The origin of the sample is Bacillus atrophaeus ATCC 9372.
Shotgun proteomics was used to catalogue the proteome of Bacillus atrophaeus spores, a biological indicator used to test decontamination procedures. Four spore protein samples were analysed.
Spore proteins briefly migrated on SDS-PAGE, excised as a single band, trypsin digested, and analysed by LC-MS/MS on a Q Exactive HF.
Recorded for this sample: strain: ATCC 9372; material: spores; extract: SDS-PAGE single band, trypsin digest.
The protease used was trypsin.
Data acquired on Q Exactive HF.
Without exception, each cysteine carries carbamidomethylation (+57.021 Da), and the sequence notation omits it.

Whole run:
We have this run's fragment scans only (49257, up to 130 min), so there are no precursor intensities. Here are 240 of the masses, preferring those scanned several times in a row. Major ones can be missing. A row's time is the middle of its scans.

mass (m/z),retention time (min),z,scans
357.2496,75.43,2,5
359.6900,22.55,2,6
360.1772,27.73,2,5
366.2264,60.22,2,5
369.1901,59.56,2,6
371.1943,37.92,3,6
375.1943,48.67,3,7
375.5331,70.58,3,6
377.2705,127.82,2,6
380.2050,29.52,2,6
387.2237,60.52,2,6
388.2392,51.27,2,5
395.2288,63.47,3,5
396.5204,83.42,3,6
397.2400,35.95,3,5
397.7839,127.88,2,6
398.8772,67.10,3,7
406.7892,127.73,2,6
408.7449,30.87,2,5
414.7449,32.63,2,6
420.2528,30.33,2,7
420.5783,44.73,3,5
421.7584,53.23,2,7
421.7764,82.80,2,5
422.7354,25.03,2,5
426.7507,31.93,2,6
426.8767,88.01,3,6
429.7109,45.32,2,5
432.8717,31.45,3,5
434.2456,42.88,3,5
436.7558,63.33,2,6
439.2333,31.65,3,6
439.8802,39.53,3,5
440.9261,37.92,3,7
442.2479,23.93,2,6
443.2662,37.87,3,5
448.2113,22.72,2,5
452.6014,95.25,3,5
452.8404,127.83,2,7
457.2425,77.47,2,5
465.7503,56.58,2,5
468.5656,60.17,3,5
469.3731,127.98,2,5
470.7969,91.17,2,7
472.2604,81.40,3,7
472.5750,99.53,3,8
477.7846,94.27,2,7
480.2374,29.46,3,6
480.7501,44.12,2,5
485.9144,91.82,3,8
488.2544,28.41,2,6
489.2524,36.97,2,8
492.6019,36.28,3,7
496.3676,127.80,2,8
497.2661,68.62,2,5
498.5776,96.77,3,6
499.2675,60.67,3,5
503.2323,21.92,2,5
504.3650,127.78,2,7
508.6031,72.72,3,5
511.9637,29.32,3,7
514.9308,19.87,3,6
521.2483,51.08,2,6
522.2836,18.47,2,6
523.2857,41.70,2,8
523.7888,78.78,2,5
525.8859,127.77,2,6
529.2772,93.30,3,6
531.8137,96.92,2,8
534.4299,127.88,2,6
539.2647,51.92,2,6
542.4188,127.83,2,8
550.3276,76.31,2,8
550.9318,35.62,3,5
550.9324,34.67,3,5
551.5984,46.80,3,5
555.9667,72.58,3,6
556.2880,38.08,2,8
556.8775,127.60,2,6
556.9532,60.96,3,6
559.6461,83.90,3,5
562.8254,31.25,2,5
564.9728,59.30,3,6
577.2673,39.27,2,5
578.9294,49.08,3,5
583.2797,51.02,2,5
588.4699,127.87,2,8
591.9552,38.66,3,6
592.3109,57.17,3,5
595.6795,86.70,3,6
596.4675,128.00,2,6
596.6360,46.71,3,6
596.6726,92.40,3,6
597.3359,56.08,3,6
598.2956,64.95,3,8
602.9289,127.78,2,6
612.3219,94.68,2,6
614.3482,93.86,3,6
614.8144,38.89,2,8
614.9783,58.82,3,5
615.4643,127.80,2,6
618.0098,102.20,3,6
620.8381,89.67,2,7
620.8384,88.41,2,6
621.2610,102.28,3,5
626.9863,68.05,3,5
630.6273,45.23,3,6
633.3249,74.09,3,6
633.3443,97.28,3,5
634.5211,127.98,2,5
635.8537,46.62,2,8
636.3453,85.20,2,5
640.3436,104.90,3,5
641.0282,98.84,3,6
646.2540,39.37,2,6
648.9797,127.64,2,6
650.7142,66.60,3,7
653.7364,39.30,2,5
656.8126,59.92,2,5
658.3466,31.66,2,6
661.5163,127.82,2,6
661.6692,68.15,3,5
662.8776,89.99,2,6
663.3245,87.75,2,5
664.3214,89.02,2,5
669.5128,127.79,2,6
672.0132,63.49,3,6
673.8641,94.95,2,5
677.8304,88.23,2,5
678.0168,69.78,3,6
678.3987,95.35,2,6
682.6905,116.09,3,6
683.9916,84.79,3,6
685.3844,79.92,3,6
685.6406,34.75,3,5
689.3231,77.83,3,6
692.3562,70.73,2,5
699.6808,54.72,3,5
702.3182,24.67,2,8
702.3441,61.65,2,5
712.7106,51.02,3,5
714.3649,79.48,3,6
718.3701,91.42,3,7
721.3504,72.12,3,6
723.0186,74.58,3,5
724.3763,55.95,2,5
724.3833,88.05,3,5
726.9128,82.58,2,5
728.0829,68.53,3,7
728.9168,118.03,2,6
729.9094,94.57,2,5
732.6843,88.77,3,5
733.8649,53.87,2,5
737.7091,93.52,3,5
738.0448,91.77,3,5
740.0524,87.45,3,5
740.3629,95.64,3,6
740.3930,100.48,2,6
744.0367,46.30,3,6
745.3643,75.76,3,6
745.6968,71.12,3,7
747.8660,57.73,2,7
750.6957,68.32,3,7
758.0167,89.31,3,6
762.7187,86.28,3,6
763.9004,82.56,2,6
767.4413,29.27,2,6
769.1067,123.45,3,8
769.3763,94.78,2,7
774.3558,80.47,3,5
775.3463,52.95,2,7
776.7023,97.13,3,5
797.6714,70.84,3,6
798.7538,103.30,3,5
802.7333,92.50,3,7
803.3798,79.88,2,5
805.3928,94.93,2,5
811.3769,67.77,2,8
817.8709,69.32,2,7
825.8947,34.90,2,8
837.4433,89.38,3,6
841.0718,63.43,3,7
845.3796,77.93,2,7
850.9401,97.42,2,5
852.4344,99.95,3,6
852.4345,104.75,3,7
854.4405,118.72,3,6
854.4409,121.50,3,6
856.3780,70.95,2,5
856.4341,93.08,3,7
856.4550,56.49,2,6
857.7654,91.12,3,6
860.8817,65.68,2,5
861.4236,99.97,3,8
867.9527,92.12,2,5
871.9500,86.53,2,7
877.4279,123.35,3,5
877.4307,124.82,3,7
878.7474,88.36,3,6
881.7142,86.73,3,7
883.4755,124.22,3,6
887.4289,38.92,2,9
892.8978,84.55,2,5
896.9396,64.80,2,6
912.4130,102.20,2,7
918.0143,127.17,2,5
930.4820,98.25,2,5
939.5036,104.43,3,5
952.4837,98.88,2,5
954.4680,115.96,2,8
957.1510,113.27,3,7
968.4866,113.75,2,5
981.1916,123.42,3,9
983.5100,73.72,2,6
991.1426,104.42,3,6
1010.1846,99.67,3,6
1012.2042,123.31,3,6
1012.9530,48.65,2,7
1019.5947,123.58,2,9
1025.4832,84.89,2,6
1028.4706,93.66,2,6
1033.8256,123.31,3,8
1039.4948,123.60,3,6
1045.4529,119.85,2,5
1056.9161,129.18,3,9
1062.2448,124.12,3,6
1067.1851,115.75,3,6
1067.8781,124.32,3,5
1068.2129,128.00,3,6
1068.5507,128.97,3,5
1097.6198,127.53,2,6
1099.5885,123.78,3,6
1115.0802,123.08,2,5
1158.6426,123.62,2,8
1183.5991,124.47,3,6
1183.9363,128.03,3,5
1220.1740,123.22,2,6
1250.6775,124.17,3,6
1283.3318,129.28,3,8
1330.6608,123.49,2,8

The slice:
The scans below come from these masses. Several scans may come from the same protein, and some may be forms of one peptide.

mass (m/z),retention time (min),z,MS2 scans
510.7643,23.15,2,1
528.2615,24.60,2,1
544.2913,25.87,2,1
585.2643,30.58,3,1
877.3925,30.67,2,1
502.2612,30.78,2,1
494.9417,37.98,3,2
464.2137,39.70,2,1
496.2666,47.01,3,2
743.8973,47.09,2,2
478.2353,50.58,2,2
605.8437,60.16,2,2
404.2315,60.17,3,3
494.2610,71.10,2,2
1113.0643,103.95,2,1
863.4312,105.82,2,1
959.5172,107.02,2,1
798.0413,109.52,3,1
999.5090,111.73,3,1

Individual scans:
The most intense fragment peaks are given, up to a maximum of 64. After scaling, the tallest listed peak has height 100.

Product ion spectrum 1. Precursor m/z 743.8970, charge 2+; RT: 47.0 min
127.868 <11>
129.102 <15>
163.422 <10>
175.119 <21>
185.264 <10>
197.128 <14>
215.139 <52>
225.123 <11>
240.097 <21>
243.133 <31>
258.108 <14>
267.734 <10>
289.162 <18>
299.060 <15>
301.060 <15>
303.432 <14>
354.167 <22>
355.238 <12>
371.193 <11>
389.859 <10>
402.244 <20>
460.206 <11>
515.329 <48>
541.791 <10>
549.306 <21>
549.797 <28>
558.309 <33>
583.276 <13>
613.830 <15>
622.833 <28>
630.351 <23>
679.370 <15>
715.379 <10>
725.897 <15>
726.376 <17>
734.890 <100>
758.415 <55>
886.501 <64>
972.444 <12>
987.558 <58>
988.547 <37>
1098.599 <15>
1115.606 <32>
Sequence: ELEQTKQDILNR
Reliability: 99%
Protein: Zinc finger DksA/TraR C4-type domain-containing protein (BATR1942_13230, A0ABN3ZFH5)
Fragment annotation: 175.119 -> y1; 215.139 -> a2; 225.123 -> b2-H2O; 240.097 -> internal EQ-H2O; 243.133 -> b2; 258.108 -> internal EQ; 289.162 -> y2; 354.167 -> b3-H2O; 371.193 -> y6-NH3++; 402.244 -> y3; 515.329 -> y4; 549.306 -> y9-H2O++; 549.797 -> y9-NH3++; 558.309 -> y9++; 583.276 -> b5-H2O; 613.830 -> y10-H2O++; 622.833 -> y10++; 630.351 -> y5; 679.370 -> y11++; 734.890 -> precursor-H2O++; 758.415 -> y6; 886.501 -> y7; 972.444 -> b8; 987.558 -> y8; 1098.599 -> y9-NH3; 1115.606 -> y9

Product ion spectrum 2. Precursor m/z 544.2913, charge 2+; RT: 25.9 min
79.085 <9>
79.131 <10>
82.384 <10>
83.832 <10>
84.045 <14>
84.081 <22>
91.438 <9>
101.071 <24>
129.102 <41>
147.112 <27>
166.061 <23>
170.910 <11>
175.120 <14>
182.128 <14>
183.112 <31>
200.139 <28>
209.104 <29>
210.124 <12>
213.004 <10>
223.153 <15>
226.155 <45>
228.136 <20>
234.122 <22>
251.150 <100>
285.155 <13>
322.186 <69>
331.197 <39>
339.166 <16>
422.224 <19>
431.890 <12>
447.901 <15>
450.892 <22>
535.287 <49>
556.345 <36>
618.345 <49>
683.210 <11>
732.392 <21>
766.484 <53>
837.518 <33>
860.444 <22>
Sequence: QVQNPVSTSK
Reliability: 99%
Protein: serine-type D-Ala-D-Ala carboxypeptidase (BATR1942_05375, A0ABM5LW03)
Fragment annotation: 84.045 -> immonium Q-NH3; 84.081 -> immonium K-NH3; 101.071 -> a1; 129.102 -> y1-H2O; 147.112 -> y1; 200.139 -> a2; 210.124 -> b2-H2O; 228.136 -> b2; 339.166 -> b3-NH3; 422.224 -> y4; 535.287 -> precursor-H2O++; 618.345 -> y6; 732.392 -> y7; 860.444 -> y8

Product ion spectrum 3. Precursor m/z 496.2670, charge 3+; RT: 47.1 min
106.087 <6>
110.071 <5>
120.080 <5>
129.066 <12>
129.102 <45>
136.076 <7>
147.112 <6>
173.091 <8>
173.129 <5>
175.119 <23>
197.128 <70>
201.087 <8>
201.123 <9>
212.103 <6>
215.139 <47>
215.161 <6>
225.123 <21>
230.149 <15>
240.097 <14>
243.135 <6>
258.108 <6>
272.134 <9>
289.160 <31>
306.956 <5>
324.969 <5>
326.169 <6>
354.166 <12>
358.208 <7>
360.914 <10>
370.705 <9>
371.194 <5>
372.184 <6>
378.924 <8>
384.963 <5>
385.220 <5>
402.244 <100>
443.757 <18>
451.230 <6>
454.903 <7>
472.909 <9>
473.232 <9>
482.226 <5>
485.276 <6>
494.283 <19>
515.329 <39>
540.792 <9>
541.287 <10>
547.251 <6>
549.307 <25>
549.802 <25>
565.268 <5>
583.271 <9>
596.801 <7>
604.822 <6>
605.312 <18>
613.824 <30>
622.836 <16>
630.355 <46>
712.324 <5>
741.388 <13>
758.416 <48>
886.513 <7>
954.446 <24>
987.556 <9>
The same neutral mass as scan 1, in a different charge state and at about the same time. The peaks in common include scan 1's y2, y3, y4, y5, y6, y7, y8 and y10++.
Sequence: ELEQTKQDILNR
Reliability: 99%
Protein: Zinc finger DksA/TraR C4-type domain-containing protein (BATR1942_13230, A0ABN3ZFH5)
Fragment annotation: 175.119 -> y1; 215.139 -> a2; 225.123 -> b2-H2O; 230.149 -> internal TK; 240.097 -> internal EQ-H2O; 243.135 -> b2; 258.108 -> internal EQ; 272.134 -> y2-NH3; 289.160 -> y2; 354.166 -> b3-H2O; 358.208 -> internal QTK; 370.705 -> y6-H2O++; 371.194 -> y6-NH3++; 372.184 -> b3; 385.220 -> y3-NH3; 402.244 -> y3; 443.757 -> y7++; 473.232 -> internal TKQD; 482.226 -> b4-H2O; 485.276 -> y8-H2O++; 494.283 -> y8++; 515.329 -> y4; 549.307 -> y9-H2O++; 549.802 -> y9-NH3++; 583.271 -> b5-H2O; 613.824 -> y10-H2O++; 622.836 -> y10++; 630.355 -> y5; 741.388 -> y6-NH3; 758.416 -> y6; 886.513 -> y7; 954.446 -> b8-H2O; 987.556 -> y8

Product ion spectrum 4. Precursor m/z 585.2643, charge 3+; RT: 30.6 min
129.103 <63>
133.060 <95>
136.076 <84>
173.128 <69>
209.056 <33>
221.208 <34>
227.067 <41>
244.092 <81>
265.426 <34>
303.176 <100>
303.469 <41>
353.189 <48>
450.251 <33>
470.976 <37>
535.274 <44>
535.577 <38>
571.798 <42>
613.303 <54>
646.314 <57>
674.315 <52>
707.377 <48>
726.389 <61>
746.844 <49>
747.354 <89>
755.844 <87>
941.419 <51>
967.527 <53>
Sequence: DQYYDKGHTEVDGAR
Reliability: 90%
Protein: serine-type D-Ala-D-Ala carboxypeptidase (BATR1942_05375, A0ABM5LW03)
Fragment annotation: 136.076 -> immonium Y; 227.067 -> b2-NH3; 244.092 -> b2; 303.176 -> y3; 535.274 -> y10++; 646.314 -> y6; 674.315 -> y12++; 746.844 -> y13-H2O++; 747.354 -> y7; 755.844 -> y13++

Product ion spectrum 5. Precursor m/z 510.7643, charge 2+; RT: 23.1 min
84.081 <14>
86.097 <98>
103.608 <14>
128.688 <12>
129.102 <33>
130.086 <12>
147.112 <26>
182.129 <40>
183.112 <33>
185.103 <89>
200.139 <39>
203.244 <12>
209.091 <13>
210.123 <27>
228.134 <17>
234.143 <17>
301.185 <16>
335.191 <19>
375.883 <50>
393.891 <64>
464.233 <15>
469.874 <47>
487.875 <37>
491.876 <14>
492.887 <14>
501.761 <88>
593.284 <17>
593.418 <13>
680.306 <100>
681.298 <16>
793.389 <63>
Sequence: QVISEETSK
Reliability: 99%
Protein: serine-type D-Ala-D-Ala carboxypeptidase (BATR1942_05375, A0ABM5LW03)
Fragment annotation: 84.081 -> immonium K-NH3; 86.097 -> immonium L/I; 129.102 -> y1-H2O; 130.086 -> y1-NH3; 147.112 -> y1; 200.139 -> a2; 210.123 -> b2-H2O; 228.134 -> b2; 234.143 -> y2; 335.191 -> y3; 464.233 -> y4; 501.761 -> precursor-H2O++; 680.306 -> y6; 793.389 -> y7

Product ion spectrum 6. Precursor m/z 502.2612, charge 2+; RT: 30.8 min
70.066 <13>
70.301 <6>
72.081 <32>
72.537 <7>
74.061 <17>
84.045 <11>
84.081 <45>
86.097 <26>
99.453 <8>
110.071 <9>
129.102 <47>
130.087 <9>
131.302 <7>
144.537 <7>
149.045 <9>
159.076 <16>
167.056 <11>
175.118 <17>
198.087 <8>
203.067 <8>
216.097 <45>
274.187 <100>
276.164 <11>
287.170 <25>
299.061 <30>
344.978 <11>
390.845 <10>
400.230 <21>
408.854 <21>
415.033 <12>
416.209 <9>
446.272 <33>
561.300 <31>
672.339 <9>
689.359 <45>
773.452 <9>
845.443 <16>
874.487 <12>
Sequence: TGGVQDGITR
Reliability: 99%
Protein: Dihydroxy-acid dehydratase (ilvD, A0ABM5LXL3)
Fragment annotation: 72.081 -> immonium V; 74.061 -> a1; 84.045 -> immonium Q-NH3; 86.097 -> immonium L/I; 159.076 -> b2; 175.118 -> y1; 198.087 -> b3-H2O; 216.097 -> b3; 276.164 -> y2; 446.272 -> y4; 561.300 -> y5; 672.339 -> y6-NH3; 689.359 -> y6; 845.443 -> y8

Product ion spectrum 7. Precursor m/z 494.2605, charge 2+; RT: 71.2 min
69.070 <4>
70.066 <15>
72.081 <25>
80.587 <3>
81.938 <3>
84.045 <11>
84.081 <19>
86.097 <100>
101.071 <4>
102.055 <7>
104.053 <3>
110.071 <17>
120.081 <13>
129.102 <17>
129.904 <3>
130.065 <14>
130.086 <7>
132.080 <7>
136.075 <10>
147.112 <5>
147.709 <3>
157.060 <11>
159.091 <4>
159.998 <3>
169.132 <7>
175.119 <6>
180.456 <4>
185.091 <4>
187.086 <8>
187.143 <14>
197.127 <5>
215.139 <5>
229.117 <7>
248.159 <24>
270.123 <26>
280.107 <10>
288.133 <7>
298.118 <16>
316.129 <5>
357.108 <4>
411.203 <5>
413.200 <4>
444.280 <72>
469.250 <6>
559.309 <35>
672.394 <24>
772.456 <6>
Sequence: EWIDPVTK
Reliability: 99%
Protein: serine-type D-Ala-D-Ala carboxypeptidase (BATR1942_05375, A0ABM5LW03)
Fragment annotation: 70.066 -> immonium P; 72.081 -> immonium V; 84.045 -> immonium E-H2O; 84.081 -> immonium K-NH3; 86.097 -> immonium L/I; 102.055 -> a1; 129.102 -> y1-H2O; 130.086 -> y1-NH3; 147.112 -> y1; 159.091 -> immonium W; 169.132 -> internal PV-CO; 197.127 -> internal PV; 229.117 -> internal ID; 248.159 -> y2; 288.133 -> a2; 298.118 -> b2-H2O; 316.129 -> b2; 411.203 -> b3-H2O; 413.200 -> internal DPVT; 444.280 -> y4; 559.309 -> y5; 672.394 -> y6

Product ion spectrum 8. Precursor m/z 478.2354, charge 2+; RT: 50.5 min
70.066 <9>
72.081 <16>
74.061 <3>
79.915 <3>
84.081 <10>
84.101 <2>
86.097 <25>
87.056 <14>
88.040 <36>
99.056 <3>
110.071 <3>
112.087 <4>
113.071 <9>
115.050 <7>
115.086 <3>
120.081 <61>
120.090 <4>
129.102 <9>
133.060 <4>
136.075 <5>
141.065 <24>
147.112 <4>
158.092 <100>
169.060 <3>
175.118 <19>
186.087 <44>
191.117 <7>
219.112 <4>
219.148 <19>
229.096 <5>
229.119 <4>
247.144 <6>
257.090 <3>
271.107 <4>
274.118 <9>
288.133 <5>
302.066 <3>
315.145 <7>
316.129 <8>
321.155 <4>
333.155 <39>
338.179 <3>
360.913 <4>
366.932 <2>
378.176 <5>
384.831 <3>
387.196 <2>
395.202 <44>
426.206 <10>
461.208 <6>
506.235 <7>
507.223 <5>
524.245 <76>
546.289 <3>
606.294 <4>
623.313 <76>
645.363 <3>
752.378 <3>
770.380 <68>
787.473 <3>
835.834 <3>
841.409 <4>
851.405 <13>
Sequence: NAFVEGYR
Reliability: 99%
Protein: serine-type D-Ala-D-Ala carboxypeptidase (BATR1942_05375, A0ABM5LW03)
Fragment annotation: 72.081 -> immonium V; 87.056 -> a1; 112.087 -> immonium R-NH3; 120.081 -> immonium F; 136.075 -> immonium Y; 158.092 -> a2; 169.060 -> b2-NH3; 175.118 -> y1; 186.087 -> b2; 191.117 -> internal AF-CO; 219.112 -> internal AF; 219.148 -> internal FV-CO; 229.119 -> internal VE; 247.144 -> internal FV; 315.145 -> b3-H2O; 316.129 -> b3-NH3; 321.155 -> y2-NH3; 333.155 -> b3; 338.179 -> y2; 378.176 -> y3-NH3; 395.202 -> y3; 506.235 -> y4-H2O; 507.223 -> y4-NH3; 524.245 -> y4; 623.313 -> y5; 770.380 -> y6

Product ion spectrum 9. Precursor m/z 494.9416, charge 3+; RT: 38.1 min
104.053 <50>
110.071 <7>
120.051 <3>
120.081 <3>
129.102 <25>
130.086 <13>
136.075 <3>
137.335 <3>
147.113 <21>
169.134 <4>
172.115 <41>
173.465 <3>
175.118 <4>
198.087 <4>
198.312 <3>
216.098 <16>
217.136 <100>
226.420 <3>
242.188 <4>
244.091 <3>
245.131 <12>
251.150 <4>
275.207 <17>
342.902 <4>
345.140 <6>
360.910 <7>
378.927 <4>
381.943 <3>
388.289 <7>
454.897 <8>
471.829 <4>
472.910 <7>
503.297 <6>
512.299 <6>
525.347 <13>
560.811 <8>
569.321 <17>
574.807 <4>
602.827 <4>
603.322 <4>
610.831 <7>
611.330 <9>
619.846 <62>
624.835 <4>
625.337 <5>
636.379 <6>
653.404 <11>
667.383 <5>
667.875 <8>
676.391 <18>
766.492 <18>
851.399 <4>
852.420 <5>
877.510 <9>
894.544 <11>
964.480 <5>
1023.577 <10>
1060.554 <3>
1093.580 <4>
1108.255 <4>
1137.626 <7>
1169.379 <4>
Sequence: MLTNEQLQHLKK
Reliability: 99%
Protein: Zinc finger DksA/TraR C4-type domain-containing protein (BATR1942_13230, A0ABN3ZFH5)
Fragment annotation: 104.053 -> immonium M; 110.071 -> immonium H; 129.102 -> y1-H2O; 130.086 -> y1-NH3; 147.113 -> y1; 198.087 -> internal TN-H2O; 216.098 -> internal TN; 217.136 -> a2; 242.188 -> internal LK; 244.091 -> internal NE; 245.131 -> b2; 251.150 -> internal HL; 275.207 -> y2; 345.140 -> internal TNE; 388.289 -> y3; 503.297 -> y8-H2O++; 512.299 -> y8++; 525.347 -> y4; 560.811 -> y9-NH3++; 569.321 -> y9++; 610.831 -> y10-H2O++; 611.330 -> y10-NH3++; 619.846 -> y10++; 636.379 -> y5-NH3; 653.404 -> y5; 667.383 -> y11-H2O++; 667.875 -> y11-NH3++; 676.391 -> y11++; 766.492 -> y6; 877.510 -> y7-NH3; 894.544 -> y7; 1023.577 -> y8; 1137.626 -> y9

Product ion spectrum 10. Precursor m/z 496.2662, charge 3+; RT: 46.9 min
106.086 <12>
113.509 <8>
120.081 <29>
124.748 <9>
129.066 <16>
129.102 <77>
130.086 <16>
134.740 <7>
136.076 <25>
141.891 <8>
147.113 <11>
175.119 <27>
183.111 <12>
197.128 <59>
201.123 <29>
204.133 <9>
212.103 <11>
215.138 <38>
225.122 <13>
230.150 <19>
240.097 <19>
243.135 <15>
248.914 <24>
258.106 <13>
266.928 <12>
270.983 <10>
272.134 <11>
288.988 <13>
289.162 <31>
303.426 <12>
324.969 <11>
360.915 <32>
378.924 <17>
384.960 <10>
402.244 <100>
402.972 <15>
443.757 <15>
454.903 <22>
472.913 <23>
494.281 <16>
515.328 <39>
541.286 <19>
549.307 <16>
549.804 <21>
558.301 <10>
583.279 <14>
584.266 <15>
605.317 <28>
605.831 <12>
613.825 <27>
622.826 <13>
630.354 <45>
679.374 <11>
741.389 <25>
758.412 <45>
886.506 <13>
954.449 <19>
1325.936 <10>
The same precursor as scan 3 and at about the same time. Shared peaks include scan 3's y3, y4, y5, y6, y7, y7++, y8++ and y10++.
Sequence: ELEQTKQDILNR
Reliability: 99%
Protein: Zinc finger DksA/TraR C4-type domain-containing protein (BATR1942_13230, A0ABN3ZFH5)
Fragment annotation: 175.119 -> y1; 215.138 -> a2; 225.122 -> b2-H2O; 230.150 -> internal TK; 240.097 -> internal EQ-H2O; 243.135 -> b2; 258.106 -> internal EQ; 272.134 -> y2-NH3; 289.162 -> y2; 402.244 -> y3; 443.757 -> y7++; 494.281 -> y8++; 515.328 -> y4; 549.307 -> y9-H2O++; 549.804 -> y9-H2O++ 13C; 613.825 -> y10-H2O++; 622.826 -> y10++; 630.354 -> y5; 679.374 -> y11++; 741.389 -> y6-NH3; 758.412 -> y6; 886.506 -> y7; 954.449 -> b8-H2O

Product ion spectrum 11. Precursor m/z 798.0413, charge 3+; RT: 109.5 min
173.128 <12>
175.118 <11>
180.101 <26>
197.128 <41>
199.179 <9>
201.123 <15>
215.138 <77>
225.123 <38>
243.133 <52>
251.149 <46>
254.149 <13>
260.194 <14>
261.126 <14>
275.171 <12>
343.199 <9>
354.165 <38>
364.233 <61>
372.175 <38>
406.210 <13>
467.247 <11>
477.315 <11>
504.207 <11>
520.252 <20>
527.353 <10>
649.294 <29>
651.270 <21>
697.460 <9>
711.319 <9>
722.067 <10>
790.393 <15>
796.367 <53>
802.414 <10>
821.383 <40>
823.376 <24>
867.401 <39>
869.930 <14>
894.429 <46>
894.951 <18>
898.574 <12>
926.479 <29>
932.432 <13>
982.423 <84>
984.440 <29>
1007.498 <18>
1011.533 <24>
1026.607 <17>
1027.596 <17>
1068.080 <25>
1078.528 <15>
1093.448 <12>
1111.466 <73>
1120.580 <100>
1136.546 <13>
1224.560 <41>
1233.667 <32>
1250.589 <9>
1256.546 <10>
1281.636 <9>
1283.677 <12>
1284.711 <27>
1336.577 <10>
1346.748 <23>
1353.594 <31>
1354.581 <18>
Sequence: DIEHSLQAIENGTYGICEASGK
Reliability: 90%
Protein: Zinc finger DksA/TraR C4-type domain-containing protein (BATR1942_13230, A0ABN3ZFH5)
Fragment annotation: 201.123 -> a2; 651.270 -> y6; 821.383 -> y8; 823.376 -> b7; 894.429 -> b8; 984.440 -> y9; 1007.498 -> b9; 1136.546 -> b10; 1250.589 -> b11; 1256.546 -> y12

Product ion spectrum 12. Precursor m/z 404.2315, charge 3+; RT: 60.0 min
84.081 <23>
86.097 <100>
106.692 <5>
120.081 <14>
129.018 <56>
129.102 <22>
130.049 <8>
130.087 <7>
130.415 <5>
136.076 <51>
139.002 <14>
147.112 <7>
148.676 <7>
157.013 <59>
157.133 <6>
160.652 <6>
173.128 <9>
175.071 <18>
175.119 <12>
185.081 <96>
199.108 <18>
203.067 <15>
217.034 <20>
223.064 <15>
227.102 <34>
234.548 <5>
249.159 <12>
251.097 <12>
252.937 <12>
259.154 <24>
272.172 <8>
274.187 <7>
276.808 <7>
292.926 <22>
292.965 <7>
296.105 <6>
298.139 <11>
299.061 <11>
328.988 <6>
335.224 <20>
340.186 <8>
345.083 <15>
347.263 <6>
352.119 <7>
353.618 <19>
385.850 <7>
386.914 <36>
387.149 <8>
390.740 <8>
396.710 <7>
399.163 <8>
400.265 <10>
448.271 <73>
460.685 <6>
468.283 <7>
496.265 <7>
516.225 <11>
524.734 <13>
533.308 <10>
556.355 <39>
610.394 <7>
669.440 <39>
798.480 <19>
Sequence: DSLPEIGVKPR
Reliability: 99%
Protein: serine-type D-Ala-D-Ala carboxypeptidase (BATR1942_05375, A0ABM5LW03)
Fragment annotation: 84.081 -> immonium K-NH3; 86.097 -> immonium L/I; 175.071 -> a2; 175.119 -> y1; 203.067 -> b2; 272.172 -> y2; 298.139 -> b3-H2O; 335.224 -> y6++; 340.186 -> internal LPE; 390.740 -> y7-H2O++; 400.265 -> y3; 448.271 -> y8++; 556.355 -> y5; 669.440 -> y6; 798.480 -> y7

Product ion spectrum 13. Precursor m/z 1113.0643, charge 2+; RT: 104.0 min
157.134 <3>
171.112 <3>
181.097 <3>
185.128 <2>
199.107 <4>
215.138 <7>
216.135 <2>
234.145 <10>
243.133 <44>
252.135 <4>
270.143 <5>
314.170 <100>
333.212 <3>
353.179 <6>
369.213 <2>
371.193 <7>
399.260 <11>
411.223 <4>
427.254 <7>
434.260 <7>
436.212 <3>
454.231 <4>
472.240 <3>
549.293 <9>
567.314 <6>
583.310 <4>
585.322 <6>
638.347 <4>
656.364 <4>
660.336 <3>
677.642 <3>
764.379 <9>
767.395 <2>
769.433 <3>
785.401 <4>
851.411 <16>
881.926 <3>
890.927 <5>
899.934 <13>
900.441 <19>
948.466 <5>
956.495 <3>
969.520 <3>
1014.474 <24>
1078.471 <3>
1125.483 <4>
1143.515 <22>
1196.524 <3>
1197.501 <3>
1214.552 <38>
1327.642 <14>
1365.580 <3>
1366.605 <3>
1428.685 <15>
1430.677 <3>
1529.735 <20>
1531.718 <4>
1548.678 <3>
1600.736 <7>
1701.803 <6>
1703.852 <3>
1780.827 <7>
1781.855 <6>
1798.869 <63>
Sequence: LEALPTATTLAEYSSQDTVSK
Reliability: 99%
Protein: Zinc finger DksA/TraR C4-type domain-containing protein (BATR1942_13230, A0ABN3ZFH5)
Fragment annotation: 157.134 -> internal AL-CO; 171.112 -> internal PT-CO; 181.097 -> internal PT-H2O; 185.128 -> internal AL; 199.107 -> internal PT; 215.138 -> a2; 216.135 -> y2-H2O; 234.145 -> y2; 243.133 -> b2; 252.135 -> internal PTA-H2O; 270.143 -> internal PTA; 314.170 -> b3; 333.212 -> y3; 371.193 -> internal PTAT; 399.260 -> a4; 411.223 -> internal EALP; 427.254 -> b4; 434.260 -> y4; 472.240 -> internal PTATT; 549.293 -> y5; 585.322 -> internal PTATTL; 764.379 -> y7; 851.411 -> y8; 890.927 -> y17-H2O++; 899.934 -> y17++; 900.441 -> y17++ 13C; 1014.474 -> y9; 1143.515 -> y10; 1214.552 -> y11; 1327.642 -> y12; 1428.685 -> y13; 1529.735 -> y14; 1701.803 -> y16; 1781.855 -> y17-NH3; 1798.869 -> y17

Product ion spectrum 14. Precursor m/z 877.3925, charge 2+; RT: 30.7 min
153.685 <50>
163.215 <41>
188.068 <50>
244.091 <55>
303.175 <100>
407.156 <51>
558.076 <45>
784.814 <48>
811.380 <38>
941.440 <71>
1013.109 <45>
Sequence: DQYYDKGHTEVDGAR
Reliability: 90%
Protein: serine-type D-Ala-D-Ala carboxypeptidase (BATR1942_05375, A0ABM5LW03)
Fragment annotation: 244.091 -> b2; 303.175 -> y3; 407.156 -> b3; 811.380 -> y14-NH3++; 941.440 -> y9

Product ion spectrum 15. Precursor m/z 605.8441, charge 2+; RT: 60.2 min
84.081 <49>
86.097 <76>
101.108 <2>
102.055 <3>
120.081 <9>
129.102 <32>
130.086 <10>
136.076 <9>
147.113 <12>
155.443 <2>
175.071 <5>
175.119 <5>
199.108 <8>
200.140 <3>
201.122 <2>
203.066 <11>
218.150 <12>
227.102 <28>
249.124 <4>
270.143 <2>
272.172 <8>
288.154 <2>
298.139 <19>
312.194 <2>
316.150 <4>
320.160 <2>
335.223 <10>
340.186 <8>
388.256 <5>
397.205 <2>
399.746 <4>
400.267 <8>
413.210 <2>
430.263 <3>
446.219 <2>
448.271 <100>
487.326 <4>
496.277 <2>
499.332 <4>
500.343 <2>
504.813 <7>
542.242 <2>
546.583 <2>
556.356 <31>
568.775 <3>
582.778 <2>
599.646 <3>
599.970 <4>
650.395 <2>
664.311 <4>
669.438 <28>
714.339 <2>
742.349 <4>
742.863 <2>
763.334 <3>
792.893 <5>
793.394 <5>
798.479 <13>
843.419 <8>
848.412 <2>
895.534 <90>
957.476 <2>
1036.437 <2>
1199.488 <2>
The same neutral mass as scan 12, at another charge and at about the same time. Shared peaks include that scan's y1, y2, y3, y5, y6, y6++, y7 and y8++.
Sequence: DSLPEIGVKPR
Reliability: 99%
Protein: serine-type D-Ala-D-Ala carboxypeptidase (BATR1942_05375, A0ABM5LW03)
Fragment annotation: 84.081 -> immonium K-NH3; 86.097 -> immonium L/I; 101.108 -> immonium K; 102.055 -> immonium E; 175.071 -> a2; 175.119 -> y1; 199.108 -> internal PE-CO; 201.122 -> internal SL; 203.066 -> b2; 227.102 -> internal PE; 272.172 -> y2; 288.154 -> a3; 298.139 -> b3-H2O; 316.150 -> b3; 335.223 -> y6++; 340.186 -> internal LPE; 397.205 -> internal PEIG; 399.746 -> y7++; 400.267 -> y3; 448.271 -> y8++; 496.277 -> internal PEIGV; 499.332 -> y4; 504.813 -> y9++; 542.242 -> b5; 556.356 -> y5; 669.438 -> y6; 798.479 -> y7; 895.534 -> y8

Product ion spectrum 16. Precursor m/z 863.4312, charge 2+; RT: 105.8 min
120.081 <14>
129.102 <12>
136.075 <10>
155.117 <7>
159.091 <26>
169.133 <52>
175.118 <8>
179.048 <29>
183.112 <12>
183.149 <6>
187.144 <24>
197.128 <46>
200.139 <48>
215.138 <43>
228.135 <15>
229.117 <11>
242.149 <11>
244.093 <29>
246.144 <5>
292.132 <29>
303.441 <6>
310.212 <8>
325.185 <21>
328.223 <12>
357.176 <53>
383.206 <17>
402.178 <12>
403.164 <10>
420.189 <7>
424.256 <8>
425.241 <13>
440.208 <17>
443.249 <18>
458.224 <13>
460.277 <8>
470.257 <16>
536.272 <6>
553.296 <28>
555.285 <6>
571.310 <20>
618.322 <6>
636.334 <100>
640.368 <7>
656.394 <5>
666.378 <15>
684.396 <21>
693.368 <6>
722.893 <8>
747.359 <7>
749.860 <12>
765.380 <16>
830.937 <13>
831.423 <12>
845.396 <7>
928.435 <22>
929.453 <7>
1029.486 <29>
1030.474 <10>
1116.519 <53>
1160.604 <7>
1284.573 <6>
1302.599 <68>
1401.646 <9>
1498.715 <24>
Sequence: NLPVWSTYEPGSTFK
Reliability: 99%
Protein: serine-type D-Ala-D-Ala carboxypeptidase (BATR1942_05375, A0ABM5LW03)
Fragment annotation: 120.081 -> immonium F; 129.102 -> y1-H2O; 136.075 -> immonium Y; 159.091 -> immonium W; 169.133 -> internal PV-CO; 197.128 -> internal PV; 200.139 -> a2; 228.135 -> b2; 310.212 -> internal LPV; 325.185 -> b3; 383.206 -> internal PVW; 424.256 -> b4; 618.322 -> y6-H2O; 636.334 -> y6; 747.359 -> y7-H2O; 749.860 -> y13++; 765.380 -> y7; 928.435 -> y8; 1029.486 -> y9; 1116.519 -> y10; 1284.573 -> y11-H2O; 1302.599 -> y11; 1401.646 -> y12; 1498.715 -> y13

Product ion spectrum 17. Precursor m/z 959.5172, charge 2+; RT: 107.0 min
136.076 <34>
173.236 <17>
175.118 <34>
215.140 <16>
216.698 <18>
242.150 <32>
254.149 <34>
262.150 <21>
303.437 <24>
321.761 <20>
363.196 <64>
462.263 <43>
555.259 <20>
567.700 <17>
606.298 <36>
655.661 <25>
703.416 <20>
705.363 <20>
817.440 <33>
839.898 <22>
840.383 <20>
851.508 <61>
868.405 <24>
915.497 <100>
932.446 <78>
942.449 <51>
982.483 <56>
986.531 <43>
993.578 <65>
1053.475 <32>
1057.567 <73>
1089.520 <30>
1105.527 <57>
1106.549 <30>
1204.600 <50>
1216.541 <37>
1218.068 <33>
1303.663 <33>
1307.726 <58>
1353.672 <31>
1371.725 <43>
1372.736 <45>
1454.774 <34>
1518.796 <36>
Sequence: GTIQFGGTVAAPIVGNIM(+15.99)R
Reliability: 90%
Protein: serine-type D-Ala-D-Ala carboxypeptidase (BATR1942_05375, A0ABM5LW03)
Fragment annotation: 175.118 -> y1; 254.149 -> b3-H2O; 606.298 -> y5; 705.363 -> y6; 915.497 -> y8; 986.531 -> y9; 993.578 -> y10-CH4SO; 1057.567 -> y10; 1307.726 -> y14-CH4SO; 1371.725 -> y14; 1372.736 -> y14 13C; 1518.796 -> y15

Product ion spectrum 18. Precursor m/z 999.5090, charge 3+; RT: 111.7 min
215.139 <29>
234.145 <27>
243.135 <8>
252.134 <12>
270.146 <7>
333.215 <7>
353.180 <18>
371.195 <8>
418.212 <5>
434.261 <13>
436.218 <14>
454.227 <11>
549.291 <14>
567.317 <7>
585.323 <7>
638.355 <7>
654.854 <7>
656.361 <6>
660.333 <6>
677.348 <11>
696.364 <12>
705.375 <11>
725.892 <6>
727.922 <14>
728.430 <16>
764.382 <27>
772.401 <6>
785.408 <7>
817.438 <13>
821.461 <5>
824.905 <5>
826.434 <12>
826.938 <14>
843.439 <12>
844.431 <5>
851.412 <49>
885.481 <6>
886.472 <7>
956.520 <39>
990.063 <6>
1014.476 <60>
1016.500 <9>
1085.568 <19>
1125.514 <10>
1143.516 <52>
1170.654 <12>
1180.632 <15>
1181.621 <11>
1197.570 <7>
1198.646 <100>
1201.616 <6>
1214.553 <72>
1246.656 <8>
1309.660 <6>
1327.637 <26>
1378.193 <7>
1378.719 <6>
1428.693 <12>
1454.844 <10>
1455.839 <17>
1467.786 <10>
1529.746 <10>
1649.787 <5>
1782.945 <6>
Compared with scan 13, this peptide measures about 771.39 Da heavier. The peaks in common include that scan's y7, y8, y9, y10, y11, y12, y13 and y14. Shifted by that mass: that scan's b3 to 1085.568 (b9 here), b4 to 1198.646 (b10 here).
Sequence: EIPFERLEALPTATTLAEYSSQDTVSK
Reliability: 98%
Protein: Zinc finger DksA/TraR C4-type domain-containing protein (BATR1942_13230, A0ABN3ZFH5)
Fragment annotation: 215.139 -> a2; 234.145 -> y2; 243.135 -> b2; 252.134 -> internal PTA-H2O; 270.146 -> internal PTA; 333.215 -> y3; 371.195 -> internal PTAT; 434.261 -> y4; 549.291 -> y5; 585.323 -> internal PTATTL; 677.348 -> y6; 725.892 -> b13-NH3++; 764.382 -> y7; 772.401 -> b6; 826.434 -> b15-H2O++; 826.938 -> b15-NH3++; 851.412 -> y8; 885.481 -> b7; 1014.476 -> y9; 1085.568 -> b9; 1125.514 -> y10-H2O; 1143.516 -> y10; 1170.654 -> a10; 1180.632 -> b10-H2O; 1181.621 -> b10-NH3; 1198.646 -> b10; 1214.553 -> y11; 1327.637 -> y12; 1378.719 -> b12-H2O; 1428.693 -> y13; 1467.786 -> b13; 1529.746 -> y14; 1782.945 -> b16

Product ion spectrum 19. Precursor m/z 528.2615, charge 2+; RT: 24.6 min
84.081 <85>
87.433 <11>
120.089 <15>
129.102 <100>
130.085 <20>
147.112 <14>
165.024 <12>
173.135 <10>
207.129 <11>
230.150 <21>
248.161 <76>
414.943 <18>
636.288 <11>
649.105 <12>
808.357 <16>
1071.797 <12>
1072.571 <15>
Sequence: KYQWSDTK
Reliability: 90%
Protein: serine-type D-Ala-D-Ala carboxypeptidase (BATR1942_05375, A0ABM5LW03)
Fragment annotation: 84.081 -> immonium K-NH3; 129.102 -> y1-H2O; 130.085 -> y1-NH3; 147.112 -> y1; 230.150 -> y2-H2O; 248.161 -> y2; 636.288 -> y5; 808.357 -> b6

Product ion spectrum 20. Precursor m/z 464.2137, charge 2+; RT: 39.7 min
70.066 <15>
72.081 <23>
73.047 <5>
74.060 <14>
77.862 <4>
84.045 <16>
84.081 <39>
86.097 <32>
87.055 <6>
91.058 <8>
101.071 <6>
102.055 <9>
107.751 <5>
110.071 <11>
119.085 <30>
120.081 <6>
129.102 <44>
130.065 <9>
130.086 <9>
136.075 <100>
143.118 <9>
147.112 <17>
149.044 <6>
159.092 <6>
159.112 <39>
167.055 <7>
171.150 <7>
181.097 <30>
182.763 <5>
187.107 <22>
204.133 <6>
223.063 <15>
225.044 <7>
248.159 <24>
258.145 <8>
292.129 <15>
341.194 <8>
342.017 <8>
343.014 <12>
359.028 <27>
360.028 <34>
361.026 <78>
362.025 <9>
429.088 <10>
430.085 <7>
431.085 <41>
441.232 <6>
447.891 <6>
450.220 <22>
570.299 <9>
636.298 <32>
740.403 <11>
Relative to scan 19, this peptide measures about 128.10 Da lighter. The peaks in common include that scan's y1, y2 and y5.
Sequence: YQWSDTK
Reliability: 98%
Protein: serine-type D-Ala-D-Ala carboxypeptidase (BATR1942_05375, A0ABM5LW03)
Fragment annotation: 74.060 -> immonium T; 84.045 -> immonium Q-NH3; 84.081 -> immonium K-NH3; 101.071 -> immonium Q; 129.102 -> y1-H2O; 130.086 -> y1-NH3; 136.075 -> immonium Y; 147.112 -> y1; 159.092 -> immonium W; 248.159 -> y2; 292.129 -> b2; 450.220 -> y4; 636.298 -> y5

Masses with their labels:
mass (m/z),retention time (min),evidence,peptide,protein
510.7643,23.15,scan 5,QVISEETSK,serine-type D-Ala-D-Ala carboxypeptidase (A0ABM5LW03)
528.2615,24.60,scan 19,KYQWSDTK,serine-type D-Ala-D-Ala carboxypeptidase (A0ABM5LW03)
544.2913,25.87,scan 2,QVQNPVSTSK,serine-type D-Ala-D-Ala carboxypeptidase (A0ABM5LW03)
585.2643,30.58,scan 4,DQYYDKGHTEVDGAR,serine-type D-Ala-D-Ala carboxypeptidase (A0ABM5LW03)
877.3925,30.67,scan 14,DQYYDKGHTEVDGAR,serine-type D-Ala-D-Ala carboxypeptidase (A0ABM5LW03)
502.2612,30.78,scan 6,TGGVQDGITR,ilvD
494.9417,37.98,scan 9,MLTNEQLQHLKK,Zinc finger DksA/TraR C4-type domain-containing protein (A0ABN3ZFH5)
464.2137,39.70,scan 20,YQWSDTK,serine-type D-Ala-D-Ala carboxypeptidase (A0ABM5LW03)
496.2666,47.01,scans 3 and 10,ELEQTKQDILNR,Zinc finger DksA/TraR C4-type domain-containing protein (A0ABN3ZFH5)
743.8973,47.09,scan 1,ELEQTKQDILNR,Zinc finger DksA/TraR C4-type domain-containing protein (A0ABN3ZFH5)
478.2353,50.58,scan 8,NAFVEGYR,serine-type D-Ala-D-Ala carboxypeptidase (A0ABM5LW03)
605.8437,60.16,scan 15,DSLPEIGVKPR,serine-type D-Ala-D-Ala carboxypeptidase (A0ABM5LW03)
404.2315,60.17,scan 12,DSLPEIGVKPR,serine-type D-Ala-D-Ala carboxypeptidase (A0ABM5LW03)
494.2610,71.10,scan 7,EWIDPVTK,serine-type D-Ala-D-Ala carboxypeptidase (A0ABM5LW03)
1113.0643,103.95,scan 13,LEALPTATTLAEYSSQDTVSK,Zinc finger DksA/TraR C4-type domain-containing protein (A0ABN3ZFH5)
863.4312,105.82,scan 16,NLPVWSTYEPGSTFK,serine-type D-Ala-D-Ala carboxypeptidase (A0ABM5LW03)
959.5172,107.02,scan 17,GTIQFGGTVAAPIVGNIM(+15.99)R,serine-type D-Ala-D-Ala carboxypeptidase (A0ABM5LW03)
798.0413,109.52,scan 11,DIEHSLQAIENGTYGICEASGK,Zinc finger DksA/TraR C4-type domain-containing protein (A0ABN3ZFH5)
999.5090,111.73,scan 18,EIPFERLEALPTATTLAEYSSQDTVSK,Zinc finger DksA/TraR C4-type domain-containing protein (A0ABN3ZFH5)

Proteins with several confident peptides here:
- Scans 1, 3, 9, 10, 11, 13 and 18: 5 peptides of Zinc finger DksA/TraR C4-type domain-containing protein (BATR1942_13230, A0ABN3ZFH5). These scans cover residues 1-24 and 78-126 of its 239 residues.
- Scans 2, 4, 5, 7, 8, 12, 14, 15, 16, 17, 19 and 20: 10 peptides of serine-type D-Ala-D-Ala carboxypeptidase (BATR1942_05375, A0ABM5LW03). These scans cover residues 85-94, 283-297, 315-329, 440-447, 460-468, 485-492, 539-568 and 575-582 of its 639 residues.